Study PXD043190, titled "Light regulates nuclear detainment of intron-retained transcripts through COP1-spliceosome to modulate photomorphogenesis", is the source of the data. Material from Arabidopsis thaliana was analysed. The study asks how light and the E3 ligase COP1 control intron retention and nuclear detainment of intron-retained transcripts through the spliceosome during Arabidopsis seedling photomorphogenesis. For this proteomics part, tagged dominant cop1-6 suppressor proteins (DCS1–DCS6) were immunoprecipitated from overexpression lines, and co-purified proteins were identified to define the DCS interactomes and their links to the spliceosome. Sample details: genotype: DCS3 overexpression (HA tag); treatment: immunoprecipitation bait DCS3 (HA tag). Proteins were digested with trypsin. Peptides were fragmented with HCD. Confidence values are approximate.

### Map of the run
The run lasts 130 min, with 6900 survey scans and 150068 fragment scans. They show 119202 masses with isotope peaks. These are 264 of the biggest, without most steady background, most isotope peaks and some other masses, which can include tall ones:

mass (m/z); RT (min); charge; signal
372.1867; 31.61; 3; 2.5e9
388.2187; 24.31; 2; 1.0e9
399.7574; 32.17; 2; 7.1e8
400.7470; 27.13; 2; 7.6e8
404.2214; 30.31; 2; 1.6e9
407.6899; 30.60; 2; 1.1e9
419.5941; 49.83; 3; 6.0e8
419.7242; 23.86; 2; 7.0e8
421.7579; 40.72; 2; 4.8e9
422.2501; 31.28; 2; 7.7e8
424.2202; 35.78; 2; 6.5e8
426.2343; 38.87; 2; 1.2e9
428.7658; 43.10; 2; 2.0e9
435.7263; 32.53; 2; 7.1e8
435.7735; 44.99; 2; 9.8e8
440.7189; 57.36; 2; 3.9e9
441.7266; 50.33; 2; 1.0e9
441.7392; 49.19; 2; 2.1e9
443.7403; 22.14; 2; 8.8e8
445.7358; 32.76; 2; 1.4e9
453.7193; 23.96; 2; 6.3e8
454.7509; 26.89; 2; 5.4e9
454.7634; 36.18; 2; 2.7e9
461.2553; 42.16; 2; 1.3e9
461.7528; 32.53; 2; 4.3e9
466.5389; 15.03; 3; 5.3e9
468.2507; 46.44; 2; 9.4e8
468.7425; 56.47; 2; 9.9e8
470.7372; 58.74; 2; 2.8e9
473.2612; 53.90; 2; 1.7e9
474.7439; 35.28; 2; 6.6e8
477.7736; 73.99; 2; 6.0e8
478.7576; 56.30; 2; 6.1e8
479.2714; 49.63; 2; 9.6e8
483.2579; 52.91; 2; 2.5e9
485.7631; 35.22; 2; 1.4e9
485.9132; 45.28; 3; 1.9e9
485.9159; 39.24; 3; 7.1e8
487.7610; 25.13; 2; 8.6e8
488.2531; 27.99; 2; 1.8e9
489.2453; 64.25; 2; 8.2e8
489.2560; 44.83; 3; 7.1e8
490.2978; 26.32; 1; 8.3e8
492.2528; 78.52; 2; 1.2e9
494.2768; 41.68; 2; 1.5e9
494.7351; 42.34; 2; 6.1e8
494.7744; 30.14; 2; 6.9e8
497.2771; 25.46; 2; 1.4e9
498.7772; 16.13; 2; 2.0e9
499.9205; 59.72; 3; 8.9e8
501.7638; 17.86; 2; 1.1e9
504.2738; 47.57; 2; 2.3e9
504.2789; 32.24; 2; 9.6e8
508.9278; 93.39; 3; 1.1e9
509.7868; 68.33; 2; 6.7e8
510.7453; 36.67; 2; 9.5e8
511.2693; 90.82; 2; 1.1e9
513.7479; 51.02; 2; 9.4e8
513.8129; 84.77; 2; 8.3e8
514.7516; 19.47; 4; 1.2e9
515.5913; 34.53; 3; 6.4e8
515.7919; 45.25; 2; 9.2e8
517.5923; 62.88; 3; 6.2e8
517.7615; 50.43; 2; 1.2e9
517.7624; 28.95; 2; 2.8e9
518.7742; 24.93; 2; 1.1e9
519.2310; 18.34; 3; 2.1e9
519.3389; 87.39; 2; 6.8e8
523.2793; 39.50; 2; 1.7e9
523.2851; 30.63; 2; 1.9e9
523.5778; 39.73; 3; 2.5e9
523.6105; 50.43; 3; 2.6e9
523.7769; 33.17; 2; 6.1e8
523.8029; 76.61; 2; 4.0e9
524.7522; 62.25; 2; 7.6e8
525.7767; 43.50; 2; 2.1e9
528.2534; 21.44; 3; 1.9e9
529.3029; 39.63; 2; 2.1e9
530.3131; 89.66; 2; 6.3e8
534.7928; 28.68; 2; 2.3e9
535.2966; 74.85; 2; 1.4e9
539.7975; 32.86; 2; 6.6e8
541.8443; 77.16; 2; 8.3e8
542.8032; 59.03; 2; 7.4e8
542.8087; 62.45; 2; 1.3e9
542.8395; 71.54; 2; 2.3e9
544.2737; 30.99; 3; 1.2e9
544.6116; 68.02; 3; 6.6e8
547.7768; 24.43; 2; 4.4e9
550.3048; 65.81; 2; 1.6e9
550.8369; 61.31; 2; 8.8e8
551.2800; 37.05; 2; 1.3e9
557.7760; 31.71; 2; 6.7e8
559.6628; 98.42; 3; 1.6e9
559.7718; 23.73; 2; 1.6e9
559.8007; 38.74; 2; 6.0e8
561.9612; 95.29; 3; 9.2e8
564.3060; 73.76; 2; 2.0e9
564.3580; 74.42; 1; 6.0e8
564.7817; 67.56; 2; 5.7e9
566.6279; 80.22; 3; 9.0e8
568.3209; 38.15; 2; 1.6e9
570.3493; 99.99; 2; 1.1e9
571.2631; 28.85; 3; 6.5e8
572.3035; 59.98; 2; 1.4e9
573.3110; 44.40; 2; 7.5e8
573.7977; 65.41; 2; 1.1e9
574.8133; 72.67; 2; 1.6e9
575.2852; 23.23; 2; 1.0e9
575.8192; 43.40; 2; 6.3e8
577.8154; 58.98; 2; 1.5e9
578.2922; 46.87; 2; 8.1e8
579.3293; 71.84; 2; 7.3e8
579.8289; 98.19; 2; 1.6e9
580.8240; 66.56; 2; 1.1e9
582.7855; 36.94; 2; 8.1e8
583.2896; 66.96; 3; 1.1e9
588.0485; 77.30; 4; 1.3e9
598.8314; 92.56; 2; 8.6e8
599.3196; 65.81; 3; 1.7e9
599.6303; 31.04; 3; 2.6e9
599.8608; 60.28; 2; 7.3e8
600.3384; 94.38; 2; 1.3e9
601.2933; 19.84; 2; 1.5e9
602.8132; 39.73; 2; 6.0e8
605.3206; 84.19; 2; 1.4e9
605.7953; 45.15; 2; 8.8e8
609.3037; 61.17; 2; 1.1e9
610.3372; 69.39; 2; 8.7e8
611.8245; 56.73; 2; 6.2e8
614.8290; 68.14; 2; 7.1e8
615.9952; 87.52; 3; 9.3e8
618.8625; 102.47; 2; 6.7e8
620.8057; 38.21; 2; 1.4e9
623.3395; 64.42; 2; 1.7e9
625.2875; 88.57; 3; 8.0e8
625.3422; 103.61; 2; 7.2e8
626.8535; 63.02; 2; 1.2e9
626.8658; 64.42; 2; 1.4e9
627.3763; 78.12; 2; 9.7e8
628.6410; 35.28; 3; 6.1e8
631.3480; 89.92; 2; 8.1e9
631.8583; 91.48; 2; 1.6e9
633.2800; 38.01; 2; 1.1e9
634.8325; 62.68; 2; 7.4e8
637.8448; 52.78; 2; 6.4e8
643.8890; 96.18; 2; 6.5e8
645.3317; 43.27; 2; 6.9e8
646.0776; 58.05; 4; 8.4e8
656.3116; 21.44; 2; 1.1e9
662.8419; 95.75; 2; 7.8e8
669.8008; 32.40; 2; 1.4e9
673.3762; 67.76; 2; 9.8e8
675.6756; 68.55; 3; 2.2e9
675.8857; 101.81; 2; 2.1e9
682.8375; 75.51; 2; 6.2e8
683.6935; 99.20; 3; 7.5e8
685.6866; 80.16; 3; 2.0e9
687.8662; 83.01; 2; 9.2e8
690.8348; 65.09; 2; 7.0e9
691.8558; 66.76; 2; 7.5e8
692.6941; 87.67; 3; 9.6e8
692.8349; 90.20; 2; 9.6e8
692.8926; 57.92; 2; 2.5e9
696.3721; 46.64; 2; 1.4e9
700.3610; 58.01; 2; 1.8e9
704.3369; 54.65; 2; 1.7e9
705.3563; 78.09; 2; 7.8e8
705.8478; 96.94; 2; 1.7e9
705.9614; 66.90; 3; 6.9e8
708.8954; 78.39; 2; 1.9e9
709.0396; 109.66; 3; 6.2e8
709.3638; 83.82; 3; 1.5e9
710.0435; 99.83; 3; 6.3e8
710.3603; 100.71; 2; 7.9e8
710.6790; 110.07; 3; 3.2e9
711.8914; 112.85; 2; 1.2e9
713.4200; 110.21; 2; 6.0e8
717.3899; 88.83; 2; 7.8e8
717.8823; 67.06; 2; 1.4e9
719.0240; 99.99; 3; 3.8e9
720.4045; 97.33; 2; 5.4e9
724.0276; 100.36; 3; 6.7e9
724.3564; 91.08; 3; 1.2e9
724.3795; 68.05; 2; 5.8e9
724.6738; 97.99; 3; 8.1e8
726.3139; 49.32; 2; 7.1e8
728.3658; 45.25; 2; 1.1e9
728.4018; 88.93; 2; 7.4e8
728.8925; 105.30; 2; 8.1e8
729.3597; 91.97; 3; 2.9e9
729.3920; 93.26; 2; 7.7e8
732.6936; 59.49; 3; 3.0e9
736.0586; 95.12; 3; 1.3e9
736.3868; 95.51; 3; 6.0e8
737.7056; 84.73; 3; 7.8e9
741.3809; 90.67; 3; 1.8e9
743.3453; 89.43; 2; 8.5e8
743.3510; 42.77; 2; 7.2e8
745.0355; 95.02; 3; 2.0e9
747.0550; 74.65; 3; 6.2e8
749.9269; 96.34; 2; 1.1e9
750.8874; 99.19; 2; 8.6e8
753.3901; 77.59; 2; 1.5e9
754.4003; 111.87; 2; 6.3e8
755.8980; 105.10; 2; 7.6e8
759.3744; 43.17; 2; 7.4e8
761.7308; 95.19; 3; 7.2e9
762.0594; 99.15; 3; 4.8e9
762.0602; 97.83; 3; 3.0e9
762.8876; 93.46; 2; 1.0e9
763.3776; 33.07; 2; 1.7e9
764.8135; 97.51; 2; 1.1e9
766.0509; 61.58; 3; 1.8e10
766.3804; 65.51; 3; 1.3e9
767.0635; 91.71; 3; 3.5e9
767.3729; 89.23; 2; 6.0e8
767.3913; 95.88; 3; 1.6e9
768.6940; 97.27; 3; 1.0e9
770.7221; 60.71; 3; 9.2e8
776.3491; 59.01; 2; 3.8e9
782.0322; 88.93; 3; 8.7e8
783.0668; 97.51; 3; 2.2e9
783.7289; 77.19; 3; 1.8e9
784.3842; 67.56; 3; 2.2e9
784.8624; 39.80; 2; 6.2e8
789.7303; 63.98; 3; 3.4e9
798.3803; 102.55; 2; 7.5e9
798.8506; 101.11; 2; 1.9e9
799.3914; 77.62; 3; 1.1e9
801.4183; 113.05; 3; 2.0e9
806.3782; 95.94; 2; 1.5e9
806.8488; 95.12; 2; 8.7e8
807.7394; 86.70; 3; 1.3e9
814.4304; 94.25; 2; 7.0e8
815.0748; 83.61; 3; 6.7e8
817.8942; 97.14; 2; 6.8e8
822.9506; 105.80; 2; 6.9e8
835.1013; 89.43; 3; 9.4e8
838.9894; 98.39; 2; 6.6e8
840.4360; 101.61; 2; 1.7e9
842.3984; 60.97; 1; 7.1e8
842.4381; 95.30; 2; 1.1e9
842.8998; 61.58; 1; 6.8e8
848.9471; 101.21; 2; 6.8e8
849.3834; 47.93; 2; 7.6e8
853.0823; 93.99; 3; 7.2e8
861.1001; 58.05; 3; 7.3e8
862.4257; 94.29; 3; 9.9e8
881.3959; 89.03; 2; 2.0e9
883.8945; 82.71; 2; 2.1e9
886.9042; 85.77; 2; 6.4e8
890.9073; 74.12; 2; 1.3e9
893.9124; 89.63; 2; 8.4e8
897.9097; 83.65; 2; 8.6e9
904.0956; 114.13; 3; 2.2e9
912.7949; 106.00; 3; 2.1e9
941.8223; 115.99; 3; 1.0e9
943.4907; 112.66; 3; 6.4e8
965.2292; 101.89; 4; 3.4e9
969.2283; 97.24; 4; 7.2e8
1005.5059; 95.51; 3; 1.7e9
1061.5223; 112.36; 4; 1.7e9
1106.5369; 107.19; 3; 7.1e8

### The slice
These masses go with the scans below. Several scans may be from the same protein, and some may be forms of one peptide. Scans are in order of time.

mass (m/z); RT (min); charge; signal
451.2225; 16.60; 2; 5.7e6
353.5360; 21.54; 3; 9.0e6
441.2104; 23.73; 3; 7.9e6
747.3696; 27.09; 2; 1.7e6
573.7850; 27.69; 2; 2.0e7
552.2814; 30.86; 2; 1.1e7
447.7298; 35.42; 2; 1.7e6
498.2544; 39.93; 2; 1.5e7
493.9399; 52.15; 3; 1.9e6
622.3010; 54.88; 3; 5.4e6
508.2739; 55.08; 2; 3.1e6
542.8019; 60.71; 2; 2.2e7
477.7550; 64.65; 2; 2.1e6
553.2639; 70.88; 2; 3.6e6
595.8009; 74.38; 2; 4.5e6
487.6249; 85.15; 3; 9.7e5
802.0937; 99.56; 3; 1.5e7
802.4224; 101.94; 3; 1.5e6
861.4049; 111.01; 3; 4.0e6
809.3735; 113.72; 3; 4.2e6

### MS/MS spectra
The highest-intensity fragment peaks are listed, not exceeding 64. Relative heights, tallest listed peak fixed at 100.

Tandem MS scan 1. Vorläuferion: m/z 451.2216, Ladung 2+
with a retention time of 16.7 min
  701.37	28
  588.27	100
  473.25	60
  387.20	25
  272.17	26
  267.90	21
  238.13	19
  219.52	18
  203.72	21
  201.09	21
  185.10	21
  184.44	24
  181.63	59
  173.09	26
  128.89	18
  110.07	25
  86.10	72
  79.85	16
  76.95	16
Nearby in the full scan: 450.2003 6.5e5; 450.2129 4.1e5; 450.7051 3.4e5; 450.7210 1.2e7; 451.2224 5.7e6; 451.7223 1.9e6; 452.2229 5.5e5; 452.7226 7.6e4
Call: EALDSNPR
Assignment confidence: secure
Alternative assignments: nothing close
Source protein: Delta-aminolevulinic acid dehydratase 1, chloroplastic (HEMB1, Q9SFH9)
Annotated peaks: 272.17: y2; 473.25: y4; 588.27: y5; 201.09: b2; 173.09: a2; 86.10: imm L/I

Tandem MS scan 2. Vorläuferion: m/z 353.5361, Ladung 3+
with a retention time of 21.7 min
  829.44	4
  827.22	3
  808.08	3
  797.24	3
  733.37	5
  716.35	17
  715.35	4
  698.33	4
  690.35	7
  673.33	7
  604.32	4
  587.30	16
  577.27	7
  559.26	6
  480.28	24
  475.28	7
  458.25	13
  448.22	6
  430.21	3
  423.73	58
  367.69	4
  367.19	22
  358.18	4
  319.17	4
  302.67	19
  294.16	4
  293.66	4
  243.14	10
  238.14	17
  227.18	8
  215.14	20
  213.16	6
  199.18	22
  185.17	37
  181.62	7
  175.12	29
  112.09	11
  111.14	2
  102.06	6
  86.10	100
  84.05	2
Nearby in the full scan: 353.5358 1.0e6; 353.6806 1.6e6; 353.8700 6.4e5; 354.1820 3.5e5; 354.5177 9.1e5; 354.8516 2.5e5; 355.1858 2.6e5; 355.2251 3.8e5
Call: VLLEEGSRR
Assignment confidence: secure
Alternative assignments: nothing close
Source protein: Probable inactive ATP-dependent zinc metalloprotease FTSHI 3, chloroplastic (FTSHI3, Q9M895)
Annotated peaks: 175.12: y1; 475.28: y4; 238.14: y4^2; 604.32: y5; 302.67: y5^2; 733.37: y6; 367.19: y6^2; 423.73: y7^2; 480.28: y8^2; 213.16: b2; 458.25: y4-NH3; 587.30: y5-NH3; 293.66: y5-H2O^2; 294.16: y5-NH3^2; 715.35: y6-H2O; 716.35: y6-NH3; 358.18: y6-H2O^2; 829.44: y7-NH3; 185.17: a2; 199.18: int(LL-CO); 215.14: int(LE-CO); 227.18: int(LL); 243.14: int(LE); 430.21: int(EGSR); 84.05: imm E-H2O; 86.10: imm L/I; 102.06: imm E; 112.09: imm R-NH3

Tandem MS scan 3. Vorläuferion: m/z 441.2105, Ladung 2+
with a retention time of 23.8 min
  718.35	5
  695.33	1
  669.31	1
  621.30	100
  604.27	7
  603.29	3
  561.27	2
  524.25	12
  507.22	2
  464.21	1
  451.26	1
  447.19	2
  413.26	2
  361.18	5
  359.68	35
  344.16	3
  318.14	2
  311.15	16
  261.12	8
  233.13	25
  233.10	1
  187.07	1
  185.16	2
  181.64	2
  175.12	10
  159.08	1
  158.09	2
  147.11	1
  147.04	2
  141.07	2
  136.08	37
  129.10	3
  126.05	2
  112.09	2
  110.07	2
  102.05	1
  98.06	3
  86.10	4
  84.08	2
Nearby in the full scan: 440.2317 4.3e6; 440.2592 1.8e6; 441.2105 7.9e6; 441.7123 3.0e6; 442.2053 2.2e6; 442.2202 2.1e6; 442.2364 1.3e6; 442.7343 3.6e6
Call: unknown

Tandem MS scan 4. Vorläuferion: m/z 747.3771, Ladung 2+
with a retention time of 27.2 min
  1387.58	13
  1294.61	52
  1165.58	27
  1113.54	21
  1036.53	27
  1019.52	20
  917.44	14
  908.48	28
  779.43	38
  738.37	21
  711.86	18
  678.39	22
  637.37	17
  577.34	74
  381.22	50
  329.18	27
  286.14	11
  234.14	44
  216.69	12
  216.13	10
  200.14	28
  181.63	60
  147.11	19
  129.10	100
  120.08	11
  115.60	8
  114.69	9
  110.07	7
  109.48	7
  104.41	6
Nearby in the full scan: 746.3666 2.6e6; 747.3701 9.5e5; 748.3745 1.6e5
Call: AKEEQETTPVFSK
Assignment confidence: secure
Alternative assignments: nothing close
Source protein: Alpha-glucan water dikinase 1, chloroplastic (GWD1, Q9SAC6)
Annotated peaks: 147.11: y1; 234.14: y2; 381.22: y3; 577.34: y5; 678.39: y6; 779.43: y7; 908.48: y8; 1036.53: y9; 1165.58: y10; 1294.61: y11; 711.86: y12^2; 200.14: b2; 329.18: b3; 917.44: b8; 1113.54: b10; 129.10: y1-H2O; 216.13: y2-H2O; 1019.52: y9-NH3; 738.37: precursor-H2O^2; 120.08: imm F

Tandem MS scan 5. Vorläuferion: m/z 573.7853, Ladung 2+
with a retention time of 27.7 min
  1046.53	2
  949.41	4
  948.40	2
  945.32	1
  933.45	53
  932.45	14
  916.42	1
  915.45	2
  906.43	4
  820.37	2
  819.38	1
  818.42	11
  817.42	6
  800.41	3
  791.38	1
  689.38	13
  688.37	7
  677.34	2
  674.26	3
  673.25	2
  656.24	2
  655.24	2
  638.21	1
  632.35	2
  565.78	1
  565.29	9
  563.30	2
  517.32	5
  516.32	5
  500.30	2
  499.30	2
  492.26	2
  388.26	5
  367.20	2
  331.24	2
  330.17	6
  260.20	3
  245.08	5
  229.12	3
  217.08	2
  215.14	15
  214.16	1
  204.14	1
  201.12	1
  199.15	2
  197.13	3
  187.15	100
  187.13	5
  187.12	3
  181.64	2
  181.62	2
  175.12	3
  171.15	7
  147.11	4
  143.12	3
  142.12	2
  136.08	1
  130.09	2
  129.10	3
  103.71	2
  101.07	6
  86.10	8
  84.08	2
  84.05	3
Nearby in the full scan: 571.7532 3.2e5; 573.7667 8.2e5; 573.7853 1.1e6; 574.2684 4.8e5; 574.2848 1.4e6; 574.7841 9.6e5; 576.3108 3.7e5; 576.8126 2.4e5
Call: TLDEGDQGALK
Assignment confidence: secure
Alternative assignments: nothing close
Source protein: Alpha-glucan water dikinase 1, chloroplastic (GWD1, Q9SAC6)
Annotated peaks: 147.11: y1; 260.20: y2; 331.24: y3; 388.26: y4; 516.32: y5; 688.37: y7; 817.42: y8; 932.45: y9; 215.14: b2; 330.17: b3; 129.10: y1-H2O; 130.09: y1-NH3; 499.30: y5-NH3; 197.13: b2-H2O; 187.15: a2; 565.29: precursor-NH3^2; 201.12: int(LD-CO); 217.08: int(DE-CO); 229.12: int(LD); 245.08: int(DE); 84.05: imm E-H2O; 84.08: imm K-NH3; 86.10: imm L/I; 101.07: imm Q

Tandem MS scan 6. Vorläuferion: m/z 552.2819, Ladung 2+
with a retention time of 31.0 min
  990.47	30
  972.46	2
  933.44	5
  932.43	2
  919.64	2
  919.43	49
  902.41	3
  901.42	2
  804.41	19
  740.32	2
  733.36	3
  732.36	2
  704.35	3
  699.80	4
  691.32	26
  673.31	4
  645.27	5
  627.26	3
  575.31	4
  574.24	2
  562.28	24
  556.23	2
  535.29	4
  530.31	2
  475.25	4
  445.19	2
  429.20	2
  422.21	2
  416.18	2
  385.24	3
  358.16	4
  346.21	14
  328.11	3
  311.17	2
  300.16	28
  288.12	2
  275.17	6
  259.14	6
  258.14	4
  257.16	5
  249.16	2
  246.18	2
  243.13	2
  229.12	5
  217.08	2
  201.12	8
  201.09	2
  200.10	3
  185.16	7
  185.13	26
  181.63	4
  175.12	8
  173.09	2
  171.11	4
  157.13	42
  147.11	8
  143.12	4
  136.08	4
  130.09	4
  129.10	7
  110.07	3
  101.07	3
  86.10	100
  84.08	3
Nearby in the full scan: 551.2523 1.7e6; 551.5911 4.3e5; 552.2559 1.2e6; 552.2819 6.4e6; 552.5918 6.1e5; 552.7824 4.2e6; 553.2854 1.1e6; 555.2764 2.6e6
Call: IADLESEAQK
Assignment confidence: secure
Alternative assignments: nothing close
Source protein: Alpha-glucan water dikinase 1, chloroplastic (GWD1, Q9SAC6)
Annotated peaks: 147.11: y1; 275.17: y2; 346.21: y3; 475.25: y4; 562.28: y5; 691.32: y6; 804.41: y7; 919.43: y8; 990.47: y9; 185.13: b2; 300.16: b3; 129.10: y1-H2O; 130.09: y1-NH3; 257.16: y2-H2O; 258.14: y2-NH3; 673.31: y6-H2O; 901.42: y8-H2O; 902.41: y8-NH3; 972.46: y9-H2O; 157.13: a2; 173.09: int(EA-CO); 200.10: int(AQ); 201.09: int(EA); 201.12: int(DL-CO); 217.08: int(ES); 229.12: int(DL); 243.13: int(LE); 288.12: int(SEA); 358.16: int(DLE); 416.18: int(SEAQ); 429.20: int(ADLE); 445.19: int(DLES); 84.08: imm K-NH3; 86.10: imm L/I; 101.07: imm Q

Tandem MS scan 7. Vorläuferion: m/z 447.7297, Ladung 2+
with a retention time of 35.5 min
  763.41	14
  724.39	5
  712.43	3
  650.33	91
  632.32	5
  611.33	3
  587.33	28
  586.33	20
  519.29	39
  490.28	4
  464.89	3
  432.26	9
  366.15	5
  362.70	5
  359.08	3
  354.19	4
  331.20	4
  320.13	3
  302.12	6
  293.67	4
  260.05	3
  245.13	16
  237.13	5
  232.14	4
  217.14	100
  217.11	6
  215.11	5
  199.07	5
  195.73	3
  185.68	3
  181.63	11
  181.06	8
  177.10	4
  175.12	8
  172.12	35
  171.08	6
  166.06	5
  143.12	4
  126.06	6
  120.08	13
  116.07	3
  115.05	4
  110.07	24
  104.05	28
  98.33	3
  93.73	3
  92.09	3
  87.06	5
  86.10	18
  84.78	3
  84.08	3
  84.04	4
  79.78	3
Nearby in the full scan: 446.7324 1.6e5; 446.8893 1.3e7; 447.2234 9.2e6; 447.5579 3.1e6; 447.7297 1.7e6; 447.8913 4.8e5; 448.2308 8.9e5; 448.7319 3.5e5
Call: MIMSTVGR
Assignment confidence: secure
Alternative assignments: nothing close
Source protein: Alpha-glucan water dikinase 1, chloroplastic (GWD1, Q9SAC6)
Annotated peaks: 175.12: y1; 232.14: y2; 432.26: y4; 519.29: y5; 650.33: y6; 763.41: y7; 245.13: b2; 215.11: y2-NH3; 632.32: y6-H2O; 217.14: a2; 302.12: int(MST-H2O); 320.13: int(MST); 86.10: imm L/I; 104.05: imm M

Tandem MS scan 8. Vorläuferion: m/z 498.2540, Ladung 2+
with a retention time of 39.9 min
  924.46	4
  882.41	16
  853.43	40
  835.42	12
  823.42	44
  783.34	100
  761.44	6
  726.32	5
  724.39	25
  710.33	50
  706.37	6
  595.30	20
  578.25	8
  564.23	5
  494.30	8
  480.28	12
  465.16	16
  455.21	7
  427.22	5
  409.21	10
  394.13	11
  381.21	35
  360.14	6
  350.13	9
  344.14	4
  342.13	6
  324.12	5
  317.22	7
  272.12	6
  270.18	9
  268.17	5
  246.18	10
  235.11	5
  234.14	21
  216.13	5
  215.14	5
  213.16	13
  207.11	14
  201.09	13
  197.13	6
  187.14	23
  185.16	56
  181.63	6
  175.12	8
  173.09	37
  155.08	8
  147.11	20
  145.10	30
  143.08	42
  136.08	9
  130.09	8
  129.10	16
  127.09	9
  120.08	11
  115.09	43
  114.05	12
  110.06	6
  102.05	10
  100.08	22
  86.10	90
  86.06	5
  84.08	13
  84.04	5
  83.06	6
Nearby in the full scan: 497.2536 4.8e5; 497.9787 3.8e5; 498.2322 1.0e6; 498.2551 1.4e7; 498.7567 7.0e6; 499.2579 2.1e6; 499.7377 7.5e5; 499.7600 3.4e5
Call: ATLDDYAVK
Assignment confidence: secure
Alternative assignments: nothing close
Source protein: Conserved oligomeric Golgi complex subunit 5 (COG5, Q9C9V9)
Annotated peaks: 147.11: y1; 246.18: y2; 317.22: y3; 480.28: y4; 710.33: y6; 823.42: y7; 924.46: y8; 173.09: b2; 129.10: y1-H2O; 130.09: y1-NH3; 155.08: b2-H2O; 268.17: b3-H2O; 145.10: a2; 344.14: int(LDD); 350.13: int(DYA); 394.13: int(DDY); 465.16: int(DDYA); 84.08: imm K-NH3; 86.10: imm L/I; 136.08: imm Y

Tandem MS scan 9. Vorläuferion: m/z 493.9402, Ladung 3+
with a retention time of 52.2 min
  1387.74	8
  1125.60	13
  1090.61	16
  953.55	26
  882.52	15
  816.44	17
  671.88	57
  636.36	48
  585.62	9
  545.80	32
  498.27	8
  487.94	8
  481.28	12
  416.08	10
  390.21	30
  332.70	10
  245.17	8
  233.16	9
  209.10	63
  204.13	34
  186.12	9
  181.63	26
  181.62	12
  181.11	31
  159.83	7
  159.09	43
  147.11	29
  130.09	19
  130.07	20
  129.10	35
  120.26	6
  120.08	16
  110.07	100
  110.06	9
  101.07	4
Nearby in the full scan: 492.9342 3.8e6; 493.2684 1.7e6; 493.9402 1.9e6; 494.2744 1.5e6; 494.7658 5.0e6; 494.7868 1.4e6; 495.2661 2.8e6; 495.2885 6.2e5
Call: HASLVRPLSEWGK
Assignment confidence: probable
Alternative assignments: nothing close
Source protein: Conserved oligomeric Golgi complex subunit 5 (COG5, Q9C9V9)
Annotated peaks: 147.11: y1; 204.13: y2; 390.21: y3; 636.36: y11^2; 671.88: y12^2; 209.10: b2; 332.70: b6^2; 481.28: b9^2; 1090.61: b10; 545.80: b10^2; 129.10: y1-H2O; 130.09: y1-NH3; 186.12: y2-H2O; 181.11: a2; 487.94: precursor-H2O^3; 110.07: imm H; 159.09: imm W

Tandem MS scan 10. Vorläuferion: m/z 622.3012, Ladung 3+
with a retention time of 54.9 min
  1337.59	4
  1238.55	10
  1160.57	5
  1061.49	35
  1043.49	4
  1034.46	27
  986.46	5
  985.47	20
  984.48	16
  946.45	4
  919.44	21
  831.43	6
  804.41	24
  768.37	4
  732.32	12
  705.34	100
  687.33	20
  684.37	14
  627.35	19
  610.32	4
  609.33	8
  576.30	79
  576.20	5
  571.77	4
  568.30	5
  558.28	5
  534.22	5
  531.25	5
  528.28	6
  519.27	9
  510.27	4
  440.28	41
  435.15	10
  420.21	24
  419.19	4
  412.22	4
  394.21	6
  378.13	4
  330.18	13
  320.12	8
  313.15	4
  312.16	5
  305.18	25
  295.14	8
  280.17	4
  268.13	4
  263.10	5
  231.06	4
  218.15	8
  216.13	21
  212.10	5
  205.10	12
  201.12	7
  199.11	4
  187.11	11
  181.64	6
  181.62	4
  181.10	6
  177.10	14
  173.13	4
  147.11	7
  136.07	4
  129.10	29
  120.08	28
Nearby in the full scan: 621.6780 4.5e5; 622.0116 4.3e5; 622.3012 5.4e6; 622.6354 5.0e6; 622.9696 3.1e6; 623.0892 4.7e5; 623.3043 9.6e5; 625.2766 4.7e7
Call: SKNPTVGFDDVEGVDSAK
Assignment confidence: secure
Alternative assignments: nothing close
Source protein: Probable inactive ATP-dependent zinc metalloprotease FTSHI 3, chloroplastic (FTSHI3, Q9M895)
Annotated peaks: 147.11: y1; 218.15: y2; 305.18: y3; 420.21: y4; 519.27: y5; 576.30: y6; 705.34: y7; 804.41: y8; 919.44: y9; 1034.46: y10; 1238.55: y12; 768.37: y15^2; 216.13: b2; 330.18: b3; 528.28: b5; 627.35: b6; 684.37: b7; 831.43: b8; 946.45: b9; 1061.49: b10; 531.25: b10^2; 1160.57: b11; 129.10: y1-H2O; 201.12: y2-NH3; 558.28: y6-H2O; 687.33: y7-H2O; 199.11: b2-NH3; 312.16: b3-H2O; 313.15: b3-NH3; 510.27: b5-H2O; 609.33: b6-H2O; 610.32: b6-NH3; 1043.49: b10-H2O; 571.77: b11-H2O^2; 177.10: int(GF-CO); 205.10: int(GF); 212.10: int(NP); 231.06: int(DD); 263.10: int(FD); 320.12: int(GFD); 412.22: int(NPTV); 419.19: int(VGFD); 435.15: int(GFDD); 120.08: imm F

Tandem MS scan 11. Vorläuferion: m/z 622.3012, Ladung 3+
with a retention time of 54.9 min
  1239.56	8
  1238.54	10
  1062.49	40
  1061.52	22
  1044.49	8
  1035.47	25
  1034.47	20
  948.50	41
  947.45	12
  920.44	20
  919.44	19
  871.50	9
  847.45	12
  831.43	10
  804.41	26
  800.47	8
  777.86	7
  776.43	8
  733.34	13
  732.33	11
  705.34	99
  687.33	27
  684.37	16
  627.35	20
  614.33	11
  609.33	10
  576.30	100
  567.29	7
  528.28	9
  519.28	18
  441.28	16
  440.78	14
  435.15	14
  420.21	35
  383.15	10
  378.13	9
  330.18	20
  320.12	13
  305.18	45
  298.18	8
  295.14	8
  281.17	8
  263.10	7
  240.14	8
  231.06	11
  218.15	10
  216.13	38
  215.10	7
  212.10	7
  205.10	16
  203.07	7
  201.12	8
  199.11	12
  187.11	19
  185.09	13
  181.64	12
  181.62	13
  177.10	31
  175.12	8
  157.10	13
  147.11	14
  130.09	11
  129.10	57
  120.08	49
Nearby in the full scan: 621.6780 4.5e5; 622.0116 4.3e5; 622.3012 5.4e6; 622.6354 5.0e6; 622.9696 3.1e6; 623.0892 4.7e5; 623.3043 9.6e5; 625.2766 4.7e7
The same precursor as scan 10 and at about the same time. Shared peaks include scan 10's y4, y5, y6, y7, y8, y9, y10 and y12.
Call: SKNPTVGFDDVEGVDSAK
Assignment confidence: secure
Alternative assignments: nothing close
Source protein: Probable inactive ATP-dependent zinc metalloprotease FTSHI 3, chloroplastic (FTSHI3, Q9M895)
Annotated peaks: 147.11: y1; 218.15: y2; 305.18: y3; 420.21: y4; 519.28: y5; 576.30: y6; 705.34: y7; 804.41: y8; 919.44: y9; 1034.47: y10; 1238.54: y12; 216.13: b2; 330.18: b3; 528.28: b5; 627.35: b6; 684.37: b7; 831.43: b8; 129.10: y1-H2O; 130.09: y1-NH3; 201.12: y2-NH3; 687.33: y7-H2O; 199.11: b2-NH3; 157.10: int(VG); 177.10: int(GF-CO); 187.11: int(DV-CO); 203.07: int(DS); 205.10: int(GF); 212.10: int(NP); 215.10: int(DV); 231.06: int(DD); 263.10: int(FD); 298.18: int(PTV); 320.12: int(GFD); 378.13: int(FDD); 435.15: int(GFDD); 120.08: imm F; 920.44: y9 isotope; 1035.47: y10 isotope

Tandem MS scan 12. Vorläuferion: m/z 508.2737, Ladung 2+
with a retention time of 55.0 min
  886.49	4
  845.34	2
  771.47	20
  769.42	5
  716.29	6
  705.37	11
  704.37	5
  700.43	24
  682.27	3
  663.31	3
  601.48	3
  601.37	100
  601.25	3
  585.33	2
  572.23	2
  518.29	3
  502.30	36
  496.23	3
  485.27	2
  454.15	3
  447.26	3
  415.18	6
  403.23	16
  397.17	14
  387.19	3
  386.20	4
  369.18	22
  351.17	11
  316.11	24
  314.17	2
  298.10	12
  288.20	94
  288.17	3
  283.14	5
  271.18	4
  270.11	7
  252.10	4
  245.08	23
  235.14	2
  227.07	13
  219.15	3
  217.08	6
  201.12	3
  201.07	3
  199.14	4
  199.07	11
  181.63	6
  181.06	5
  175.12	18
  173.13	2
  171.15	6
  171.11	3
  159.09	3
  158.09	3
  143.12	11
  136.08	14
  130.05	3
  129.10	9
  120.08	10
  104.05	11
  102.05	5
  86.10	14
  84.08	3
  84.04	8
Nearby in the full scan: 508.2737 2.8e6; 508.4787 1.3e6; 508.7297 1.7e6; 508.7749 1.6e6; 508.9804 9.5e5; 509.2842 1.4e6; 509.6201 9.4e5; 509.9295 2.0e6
Call: EDAVVDVLR
Assignment confidence: uncertain
Alternative assignments: EDAVVVDLR (outside chance)
The peaks leave doubt about the order of one residue pair.
Source protein: S-alkyl-thiohydroximate lyase SUR1 (SUR1, Q9SIV0), if the peptide is right
Annotated peaks, taking the likeliest candidate: 175.12: y1; 288.20: y2; 502.30: y4; 601.37: y5; 700.43: y6; 771.47: y7; 245.08: b2; 316.11: b3; 415.18: b4; 158.09: y1-NH3; 271.18: y2-NH3; 485.27: y4-NH3; 227.07: b2-H2O; 298.10: b3-H2O; 397.17: b4-H2O; 496.23: b5-H2O; 102.05: a1; 217.08: a2; 387.19: a4; 143.12: int(AV-CO); 171.11: int(AV); 171.15: int(VV-CO); 199.14: int(VV); 314.17: int(VVD); 84.04: imm E-H2O; 86.10: imm L/I

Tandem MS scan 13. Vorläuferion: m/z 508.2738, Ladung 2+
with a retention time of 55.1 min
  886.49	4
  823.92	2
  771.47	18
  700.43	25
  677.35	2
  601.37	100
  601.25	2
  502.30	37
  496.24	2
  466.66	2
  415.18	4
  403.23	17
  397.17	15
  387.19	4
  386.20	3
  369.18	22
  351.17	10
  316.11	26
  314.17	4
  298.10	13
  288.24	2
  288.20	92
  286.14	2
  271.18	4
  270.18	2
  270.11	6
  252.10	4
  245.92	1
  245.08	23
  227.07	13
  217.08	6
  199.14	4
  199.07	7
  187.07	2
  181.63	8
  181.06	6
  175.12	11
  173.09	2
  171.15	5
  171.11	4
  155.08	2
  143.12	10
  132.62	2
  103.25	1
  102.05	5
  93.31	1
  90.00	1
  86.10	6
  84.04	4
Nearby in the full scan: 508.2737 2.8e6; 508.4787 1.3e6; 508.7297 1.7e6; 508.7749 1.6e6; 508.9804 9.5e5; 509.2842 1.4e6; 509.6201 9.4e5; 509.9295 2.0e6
Call: EDAVVVDLR
Assignment confidence: uncertain
Alternative assignments: EDAVVDVLR (outside chance)
The peaks leave doubt about the order of one residue pair.
Annotated peaks, taking the likeliest candidate: 175.12: y1; 288.20: y2; 403.23: y3; 502.30: y4; 601.37: y5; 700.43: y6; 771.47: y7; 886.49: y8; 245.08: b2; 316.11: b3; 415.18: b4; 271.18: y2-NH3; 386.20: y3-NH3; 227.07: b2-H2O; 298.10: b3-H2O; 397.17: b4-H2O; 496.24: b5-H2O; 102.05: a1; 217.08: a2; 387.19: a4; 143.12: int(AV-CO); 171.11: int(AV); 171.15: int(VV-CO); 187.07: int(DA); 199.14: int(VV); 270.18: int(AVV); 286.14: int(DAV); 314.17: int(VVD); 84.04: imm E-H2O; 86.10: imm L/I

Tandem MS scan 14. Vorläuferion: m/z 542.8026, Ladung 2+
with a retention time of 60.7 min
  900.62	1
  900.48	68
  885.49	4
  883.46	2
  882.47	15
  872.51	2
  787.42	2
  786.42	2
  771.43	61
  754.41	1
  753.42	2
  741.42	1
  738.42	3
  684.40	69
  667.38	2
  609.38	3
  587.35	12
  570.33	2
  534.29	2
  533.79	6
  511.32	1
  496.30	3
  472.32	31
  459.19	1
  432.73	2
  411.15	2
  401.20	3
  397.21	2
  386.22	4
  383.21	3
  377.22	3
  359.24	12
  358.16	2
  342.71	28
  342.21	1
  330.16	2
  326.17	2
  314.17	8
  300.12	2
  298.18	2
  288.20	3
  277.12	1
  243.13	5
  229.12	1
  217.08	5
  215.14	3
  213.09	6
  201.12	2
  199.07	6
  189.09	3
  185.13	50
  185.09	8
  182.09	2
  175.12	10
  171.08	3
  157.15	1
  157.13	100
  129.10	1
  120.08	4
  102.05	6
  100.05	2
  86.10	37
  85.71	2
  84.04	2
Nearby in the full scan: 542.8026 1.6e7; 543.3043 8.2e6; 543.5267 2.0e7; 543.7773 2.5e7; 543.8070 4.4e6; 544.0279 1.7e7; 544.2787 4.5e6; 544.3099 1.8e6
Call: ALESPDIALR
Assignment confidence: secure
Alternative assignments: nothing close
Source protein: Uncharacterized protein At5g03900, chloroplastic (At5g03900, Q8GW20)
Annotated peaks: 175.12: y1; 288.20: y2; 359.24: y3; 472.32: y4; 587.35: y5; 684.40: y6; 342.71: y6^2; 771.43: y7; 386.22: y7^2; 900.48: y8; 185.13: b2; 314.17: b3; 401.20: b4; 342.21: y3-NH3; 570.33: y5-NH3; 667.38: y6-NH3; 753.42: y7-H2O; 754.41: y7-NH3; 377.22: y7-H2O^2; 882.47: y8-H2O; 883.46: y8-NH3; 157.13: a2; 533.79: precursor-H2O^2; 534.29: precursor-NH3^2; 185.09: int(SP); 189.09: int(ES-CO); 199.07: int(ES-H2O); 201.12: int(DI-CO); 213.09: int(PD); 215.14: int(LE-CO); 217.08: int(ES); 229.12: int(DI); 243.13: int(LE); 300.12: int(SPD); 326.17: int(PDI); 330.16: int(LES); 397.21: int(PDIA); 84.04: imm E-H2O; 86.10: imm L/I; 102.05: imm E

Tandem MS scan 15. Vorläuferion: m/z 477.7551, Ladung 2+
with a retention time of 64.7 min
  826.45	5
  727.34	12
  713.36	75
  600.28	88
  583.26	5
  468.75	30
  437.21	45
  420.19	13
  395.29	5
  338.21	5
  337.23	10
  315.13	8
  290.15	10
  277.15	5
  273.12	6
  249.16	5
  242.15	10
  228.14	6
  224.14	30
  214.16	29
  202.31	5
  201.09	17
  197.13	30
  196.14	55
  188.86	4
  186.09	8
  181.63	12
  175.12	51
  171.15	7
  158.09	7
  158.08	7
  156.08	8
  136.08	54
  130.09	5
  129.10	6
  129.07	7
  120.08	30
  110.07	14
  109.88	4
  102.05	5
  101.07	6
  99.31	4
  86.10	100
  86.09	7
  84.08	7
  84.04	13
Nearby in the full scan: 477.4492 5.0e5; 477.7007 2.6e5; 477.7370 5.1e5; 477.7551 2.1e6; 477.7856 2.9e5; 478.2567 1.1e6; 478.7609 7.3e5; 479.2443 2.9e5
Call: QLLYFDR
Assignment confidence: secure
Alternative assignments: nothing close
Source protein: Uncharacterized aarF domain-containing protein kinase At5g05200, chloroplastic (At5g05200, Q9ASX5)
Annotated peaks: 175.12: y1; 290.15: y2; 437.21: y3; 600.28: y4; 713.36: y5; 826.45: y6; 242.15: b2; 158.09: y1-NH3; 273.12: y2-NH3; 420.19: y3-NH3; 583.26: y4-NH3; 224.14: b2-H2O; 337.23: b3-H2O; 338.21: b3-NH3; 101.07: a1; 214.16: a2; 468.75: precursor-H2O^2; 249.16: int(LY-CO); 277.15: int(LY); 84.04: imm Q-NH3; 86.10: imm L/I; 120.08: imm F; 136.08: imm Y

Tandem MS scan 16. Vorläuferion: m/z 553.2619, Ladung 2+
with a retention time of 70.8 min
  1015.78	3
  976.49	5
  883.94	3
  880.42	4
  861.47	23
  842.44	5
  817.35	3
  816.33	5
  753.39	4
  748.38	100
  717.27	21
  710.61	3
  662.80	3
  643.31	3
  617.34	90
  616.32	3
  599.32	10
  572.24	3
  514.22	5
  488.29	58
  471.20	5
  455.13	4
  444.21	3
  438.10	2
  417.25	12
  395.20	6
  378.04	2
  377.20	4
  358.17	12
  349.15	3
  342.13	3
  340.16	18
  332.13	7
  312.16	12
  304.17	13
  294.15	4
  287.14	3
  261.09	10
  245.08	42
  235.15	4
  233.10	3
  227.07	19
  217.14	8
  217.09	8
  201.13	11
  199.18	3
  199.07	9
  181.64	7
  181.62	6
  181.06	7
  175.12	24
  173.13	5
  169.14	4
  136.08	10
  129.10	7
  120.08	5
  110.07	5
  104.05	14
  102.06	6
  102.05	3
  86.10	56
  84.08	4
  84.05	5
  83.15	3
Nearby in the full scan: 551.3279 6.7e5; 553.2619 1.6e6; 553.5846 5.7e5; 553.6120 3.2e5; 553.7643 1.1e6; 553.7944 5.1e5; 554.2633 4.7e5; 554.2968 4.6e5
Call: EDIMEAIER
Assignment confidence: secure
Alternative assignments: nothing close
Source protein: Probable inactive ATP-dependent zinc metalloprotease FTSHI 3, chloroplastic (FTSHI3, Q9M895)
Annotated peaks: 175.12: y1; 304.17: y2; 417.25: y3; 488.29: y4; 617.34: y5; 748.38: y6; 861.47: y7; 976.49: y8; 245.08: b2; 358.17: b3; 287.14: y2-NH3; 599.32: y5-H2O; 227.07: b2-H2O; 340.16: b3-H2O; 471.20: b4-H2O; 102.06: a1; 217.09: a2; 261.09: int(ME); 332.13: int(MEA); 84.05: imm E-H2O; 86.10: imm L/I; 104.05: imm M

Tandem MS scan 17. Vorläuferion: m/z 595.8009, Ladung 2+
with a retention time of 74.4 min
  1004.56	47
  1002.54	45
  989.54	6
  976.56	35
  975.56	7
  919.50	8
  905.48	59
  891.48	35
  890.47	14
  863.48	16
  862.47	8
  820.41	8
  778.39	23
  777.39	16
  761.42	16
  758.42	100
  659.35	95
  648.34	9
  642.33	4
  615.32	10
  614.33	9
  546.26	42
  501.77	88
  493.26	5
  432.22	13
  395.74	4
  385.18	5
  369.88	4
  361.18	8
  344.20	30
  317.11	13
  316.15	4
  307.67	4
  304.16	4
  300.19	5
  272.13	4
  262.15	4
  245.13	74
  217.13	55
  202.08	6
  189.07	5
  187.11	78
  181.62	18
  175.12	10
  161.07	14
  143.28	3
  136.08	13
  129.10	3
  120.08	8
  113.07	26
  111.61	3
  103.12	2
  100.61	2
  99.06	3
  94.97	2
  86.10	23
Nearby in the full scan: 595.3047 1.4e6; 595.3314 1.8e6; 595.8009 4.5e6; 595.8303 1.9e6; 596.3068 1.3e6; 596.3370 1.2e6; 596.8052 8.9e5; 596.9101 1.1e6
Call: GMPFVLNAGER
Assignment confidence: secure
Alternative assignments: nothing close
Source protein: Alpha-glucan water dikinase 1, chloroplastic (GWD1, Q9SAC6)
Annotated peaks: 175.12: y1; 304.16: y2; 361.18: y3; 432.22: y4; 546.26: y5; 659.35: y6; 758.42: y7; 905.48: y8; 1002.54: y9; 501.77: y9^2; 189.07: b2; 493.26: y9-NH3^2; 161.07: a2; 217.13: int(PF-CO); 245.13: int(PF); 344.20: int(PFV); 86.10: imm L/I; 120.08: imm F

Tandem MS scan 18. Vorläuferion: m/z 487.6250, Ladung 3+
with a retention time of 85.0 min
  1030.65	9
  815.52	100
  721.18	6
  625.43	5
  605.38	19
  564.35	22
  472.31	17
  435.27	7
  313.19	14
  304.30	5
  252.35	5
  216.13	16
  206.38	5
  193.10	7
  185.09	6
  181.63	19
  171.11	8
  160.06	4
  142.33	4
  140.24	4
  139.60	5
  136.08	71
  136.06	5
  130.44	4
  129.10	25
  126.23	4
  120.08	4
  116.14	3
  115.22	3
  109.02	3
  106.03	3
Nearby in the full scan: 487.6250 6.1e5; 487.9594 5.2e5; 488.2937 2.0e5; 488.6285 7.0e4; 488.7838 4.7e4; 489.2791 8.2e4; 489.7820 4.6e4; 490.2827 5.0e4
Call: LGYPSKPIGLFIR
Assignment confidence: secure
Alternative assignments: nothing close
Source protein: Alpha-glucan water dikinase 1, chloroplastic (GWD1, Q9SAC6)
Annotated peaks: 435.27: y3; 605.38: y5; 815.52: y7; 472.31: y8^2; 1030.65: y9; 564.35: y10^2; 171.11: b2; 185.09: int(PS); 216.13: int(SK); 313.19: int(PSK); 120.08: imm F; 136.08: imm Y

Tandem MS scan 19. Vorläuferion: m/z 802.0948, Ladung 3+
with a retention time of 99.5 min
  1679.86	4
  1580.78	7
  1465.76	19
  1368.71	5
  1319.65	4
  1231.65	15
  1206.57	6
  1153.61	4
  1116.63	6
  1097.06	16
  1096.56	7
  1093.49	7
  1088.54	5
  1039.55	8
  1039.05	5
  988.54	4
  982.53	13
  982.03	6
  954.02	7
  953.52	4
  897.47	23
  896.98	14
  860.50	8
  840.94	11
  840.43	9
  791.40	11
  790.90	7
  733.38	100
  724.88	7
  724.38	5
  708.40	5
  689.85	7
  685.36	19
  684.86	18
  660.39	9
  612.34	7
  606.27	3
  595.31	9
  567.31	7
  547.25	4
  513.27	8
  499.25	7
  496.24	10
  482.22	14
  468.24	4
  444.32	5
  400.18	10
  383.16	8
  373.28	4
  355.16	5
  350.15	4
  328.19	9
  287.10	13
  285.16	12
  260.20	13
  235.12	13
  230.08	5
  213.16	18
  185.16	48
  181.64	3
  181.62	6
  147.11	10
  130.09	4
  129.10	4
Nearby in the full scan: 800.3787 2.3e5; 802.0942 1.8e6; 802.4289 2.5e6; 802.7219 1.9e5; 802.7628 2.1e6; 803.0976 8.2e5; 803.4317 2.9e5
Call: VLDNGLLVDPHDQQSISEALLK
Assignment confidence: secure
Alternative assignments: nothing close
Source protein: Sucrose-phosphate synthase 1 (SPS1, Q94BT0)
Annotated peaks: 147.11: y1; 260.20: y2; 373.28: y3; 444.32: y4; 660.39: y6; 860.50: y8; 1116.63: y10; 1231.65: y11; 1368.71: y12; 684.86: y12^2; 1465.76: y13; 733.38: y13^2; 1580.78: y14; 790.90: y14^2; 1679.86: y15; 840.43: y15^2; 896.98: y16^2; 953.52: y17^2; 982.03: y18^2; 1039.05: y19^2; 1096.56: y20^2; 213.16: b2; 328.19: b3; 499.25: b5; 612.34: b6; 129.10: y1-H2O; 130.09: y1-NH3; 724.38: y13-H2O^2; 724.88: y13-NH3^2; 482.22: b5-NH3; 595.31: b6-NH3; 708.40: b7-NH3; 185.16: a2; 230.08: int(DN); 235.12: int(PH); 285.16: int(NGL); 287.10: int(DNG); 400.18: int(LDNG); 606.27: int(PHDQQ); 685.36: y12^2 isotope; 791.40: y14^2 isotope; 840.94: y15^2 isotope; 897.47: y16^2 isotope; 954.02: y17^2 isotope; 1039.55: y19^2 isotope; 1097.06: y20^2 isotope

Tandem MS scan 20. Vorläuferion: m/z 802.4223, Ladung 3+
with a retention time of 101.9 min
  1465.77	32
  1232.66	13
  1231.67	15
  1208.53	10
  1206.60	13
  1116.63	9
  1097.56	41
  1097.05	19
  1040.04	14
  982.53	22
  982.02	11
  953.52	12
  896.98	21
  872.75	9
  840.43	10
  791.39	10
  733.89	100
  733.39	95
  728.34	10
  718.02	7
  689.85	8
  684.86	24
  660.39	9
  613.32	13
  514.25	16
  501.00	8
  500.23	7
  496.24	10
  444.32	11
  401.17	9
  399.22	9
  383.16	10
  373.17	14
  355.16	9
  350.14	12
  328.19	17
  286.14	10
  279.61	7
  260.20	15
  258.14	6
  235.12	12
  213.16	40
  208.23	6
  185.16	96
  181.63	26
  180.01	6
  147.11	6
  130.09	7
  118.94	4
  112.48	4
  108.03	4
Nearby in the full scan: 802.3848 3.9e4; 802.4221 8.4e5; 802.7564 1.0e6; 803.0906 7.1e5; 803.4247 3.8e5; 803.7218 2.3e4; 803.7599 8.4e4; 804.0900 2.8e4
Against scan 19, this peptide measures about 0.98 Da heavier. The peaks in common include that scan's y11, y12^2, y13, y13^2, y15^2, y16^2, y17^2 and y18^2. Shifted by that mass, divided by the ion's charge: scan 19's b5 to 500.23, b6 to 613.32, y20^2 to 1097.05.
Call: VLDN[Deamidated]GLLVDPHDQQSISEALLK
Assignment confidence: probable
Alternative assignments: nothing close
Source protein: Sucrose-phosphate synthase 1 (SPS1, Q94BT0)
Annotated peaks: 147.11: y1; 260.20: y2; 444.32: y4; 660.39: y6; 1116.63: y10; 1231.67: y11; 684.86: y12^2; 1465.77: y13; 733.39: y13^2; 840.43: y15^2; 896.98: y16^2; 953.52: y17^2; 982.02: y18^2; 1097.05: y20^2; 213.16: b2; 328.19: b3; 500.23: b5; 613.32: b6; 130.09: y1-NH3; 185.16: a2; 235.12: int(PH); 286.14: int(N[Deamidated]GL); 350.14: int(DPH); 399.22: int(N[Deamidated]GLL); 401.17: int(LDN[Deamidated]G); 733.89: y13^2 isotope; 1097.56: y20^2 isotope

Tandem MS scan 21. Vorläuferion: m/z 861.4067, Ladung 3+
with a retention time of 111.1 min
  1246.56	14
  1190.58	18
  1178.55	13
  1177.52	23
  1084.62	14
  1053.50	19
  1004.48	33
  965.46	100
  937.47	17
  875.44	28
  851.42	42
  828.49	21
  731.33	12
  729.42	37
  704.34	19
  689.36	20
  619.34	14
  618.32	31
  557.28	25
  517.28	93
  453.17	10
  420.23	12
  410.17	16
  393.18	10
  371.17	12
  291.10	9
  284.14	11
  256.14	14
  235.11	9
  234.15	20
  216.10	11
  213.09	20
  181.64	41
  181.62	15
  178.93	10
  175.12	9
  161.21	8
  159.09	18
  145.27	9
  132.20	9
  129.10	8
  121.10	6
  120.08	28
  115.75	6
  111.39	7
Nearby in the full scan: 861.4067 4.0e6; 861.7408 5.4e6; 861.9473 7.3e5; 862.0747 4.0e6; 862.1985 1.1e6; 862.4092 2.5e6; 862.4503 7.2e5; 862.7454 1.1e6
Call: RWVDFFNPDSQSVEWATPWSK
Assignment confidence: secure
Alternative assignments: nothing close
Source protein: Chlorophyll a-b binding protein, chloroplastic (AN1_LOCUS1714, A0A654EA44)
Annotated peaks: 234.15: y2; 420.23: y3; 517.28: y4; 618.32: y5; 689.36: y6; 875.44: y7; 1004.48: y8; 1190.58: y10; 557.28: b4; 704.34: b5; 851.42: b6; 965.46: b7; 1177.52: b9; 129.10: y1-H2O; 1246.56: b10-H2O; 731.33: b12-H2O^2; 937.47: a7; 213.09: int(PD); 216.10: int(SQ); 256.14: int(PW-CO); 284.14: int(PW); 371.17: int(PWS); 410.17: int(DFF); 120.08: imm F; 159.09: imm W

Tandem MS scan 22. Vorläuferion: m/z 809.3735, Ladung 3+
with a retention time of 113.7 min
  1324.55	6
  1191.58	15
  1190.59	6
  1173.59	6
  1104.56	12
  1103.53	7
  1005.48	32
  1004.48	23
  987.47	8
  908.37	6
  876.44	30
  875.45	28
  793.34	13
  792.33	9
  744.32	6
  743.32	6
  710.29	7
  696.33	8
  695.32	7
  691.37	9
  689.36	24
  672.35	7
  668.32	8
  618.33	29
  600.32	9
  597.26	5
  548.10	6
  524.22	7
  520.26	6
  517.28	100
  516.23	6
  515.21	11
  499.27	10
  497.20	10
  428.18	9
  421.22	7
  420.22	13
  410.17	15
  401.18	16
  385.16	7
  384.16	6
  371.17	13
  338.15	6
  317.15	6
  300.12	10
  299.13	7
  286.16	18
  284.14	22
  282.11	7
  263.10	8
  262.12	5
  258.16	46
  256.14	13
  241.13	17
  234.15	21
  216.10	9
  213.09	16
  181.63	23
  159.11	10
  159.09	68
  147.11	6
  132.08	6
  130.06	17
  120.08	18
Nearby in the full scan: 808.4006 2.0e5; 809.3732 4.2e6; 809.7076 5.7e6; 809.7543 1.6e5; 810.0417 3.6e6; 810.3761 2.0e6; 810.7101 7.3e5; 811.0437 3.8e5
Compared with scan 21, this peptide measures about 156.10 Da lighter. The peaks in common include scan 21's y2, y3, y4, y5, y6, y7, y8 and y10. Moved by the same mass: that scan's b4 to 401.18 (b3 here), b6 to 695.32 (b5 here).
Call: WVDFFNPDSQSVEWATPWSK
Assignment confidence: secure
Alternative assignments: nothing close
Source protein: Chlorophyll a-b binding protein, chloroplastic (AN1_LOCUS1714, A0A654EA44)
Annotated peaks: 147.11: y1; 234.15: y2; 420.22: y3; 517.28: y4; 618.33: y5; 689.36: y6; 875.45: y7; 1004.48: y8; 1190.59: y10; 286.16: b2; 401.18: b3; 695.32: b5; 499.27: y4-H2O; 600.32: y5-H2O; 987.47: y8-NH3; 792.33: b6-NH3; 258.16: a2; 213.09: int(PD); 216.10: int(SQ); 256.14: int(PW-CO); 262.12: int(FN); 263.10: int(DF); 282.11: int(PDS-H2O); 284.14: int(PW); 300.12: int(PDS); 371.17: int(PWS); 410.17: int(DFF); 428.18: int(PDSQ); 515.21: int(PDSQS); 524.22: int(DFFN); 120.08: imm F; 159.09: imm W; 876.44: y7 isotope

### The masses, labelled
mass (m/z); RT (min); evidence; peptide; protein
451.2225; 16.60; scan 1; EALDSNPR; HEMB1
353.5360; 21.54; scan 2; VLLEEGSRR; FTSHI3
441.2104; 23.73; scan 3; no label; -
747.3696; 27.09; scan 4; AKEEQETTPVFSK; GWD1
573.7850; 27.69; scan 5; TLDEGDQGALK; GWD1
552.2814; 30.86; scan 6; IADLESEAQK; GWD1
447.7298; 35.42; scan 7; MIMSTVGR; GWD1
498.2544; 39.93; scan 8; ATLDDYAVK; COG5
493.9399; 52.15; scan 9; HASLVRPLSEWGK; COG5
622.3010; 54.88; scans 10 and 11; SKNPTVGFDDVEGVDSAK; FTSHI3
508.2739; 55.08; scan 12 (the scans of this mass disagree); EDAVVDVLR (uncertain); SUR1, if the peptide is right
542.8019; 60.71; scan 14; ALESPDIALR; At5g03900
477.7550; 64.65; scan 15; QLLYFDR; At5g05200
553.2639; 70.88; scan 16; EDIMEAIER; FTSHI3
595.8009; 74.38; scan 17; GMPFVLNAGER; GWD1
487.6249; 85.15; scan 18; LGYPSKPIGLFIR; GWD1
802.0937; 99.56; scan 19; VLDNGLLVDPHDQQSISEALLK; SPS1
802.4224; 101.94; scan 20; VLDN[Deamidated]GLLVDPHDQQSISEALLK; SPS1
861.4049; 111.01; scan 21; RWVDFFNPDSQSVEWATPWSK; Chlorophyll a-b binding protein, chloroplastic (A0A654EA44)
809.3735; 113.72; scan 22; WVDFFNPDSQSVEWATPWSK; Chlorophyll a-b binding protein, chloroplastic (A0A654EA44)

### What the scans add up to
- Scans 2, 10, 11 and 16: 3 peptides of Probable inactive ATP-dependent zinc metalloprotease FTSHI 3, chloroplastic (FTSHI3, Q9M895). These scans cover residues 192-200, 326-343 and 564-572 of its 622 residues.
- Scans 4, 5, 6, 7, 17 and 18: 6 peptides of Alpha-glucan water dikinase 1, chloroplastic (GWD1, Q9SAC6). These scans cover residues 347-359, 453-463, 501-510, 589-596, 1146-1156 and 1295-1307 of its 1399 residues.
- Scans 8 and 9: 2 peptides of Conserved oligomeric Golgi complex subunit 5 (COG5, Q9C9V9). These scans cover residues 681-693 and 796-804 of its 832 residues.
- Scans 21 and 22: 2 peptides of Chlorophyll a-b binding protein, chloroplastic (AN1_LOCUS1714, A0A654EA44). These scans cover residues 160-180 of its 258 residues.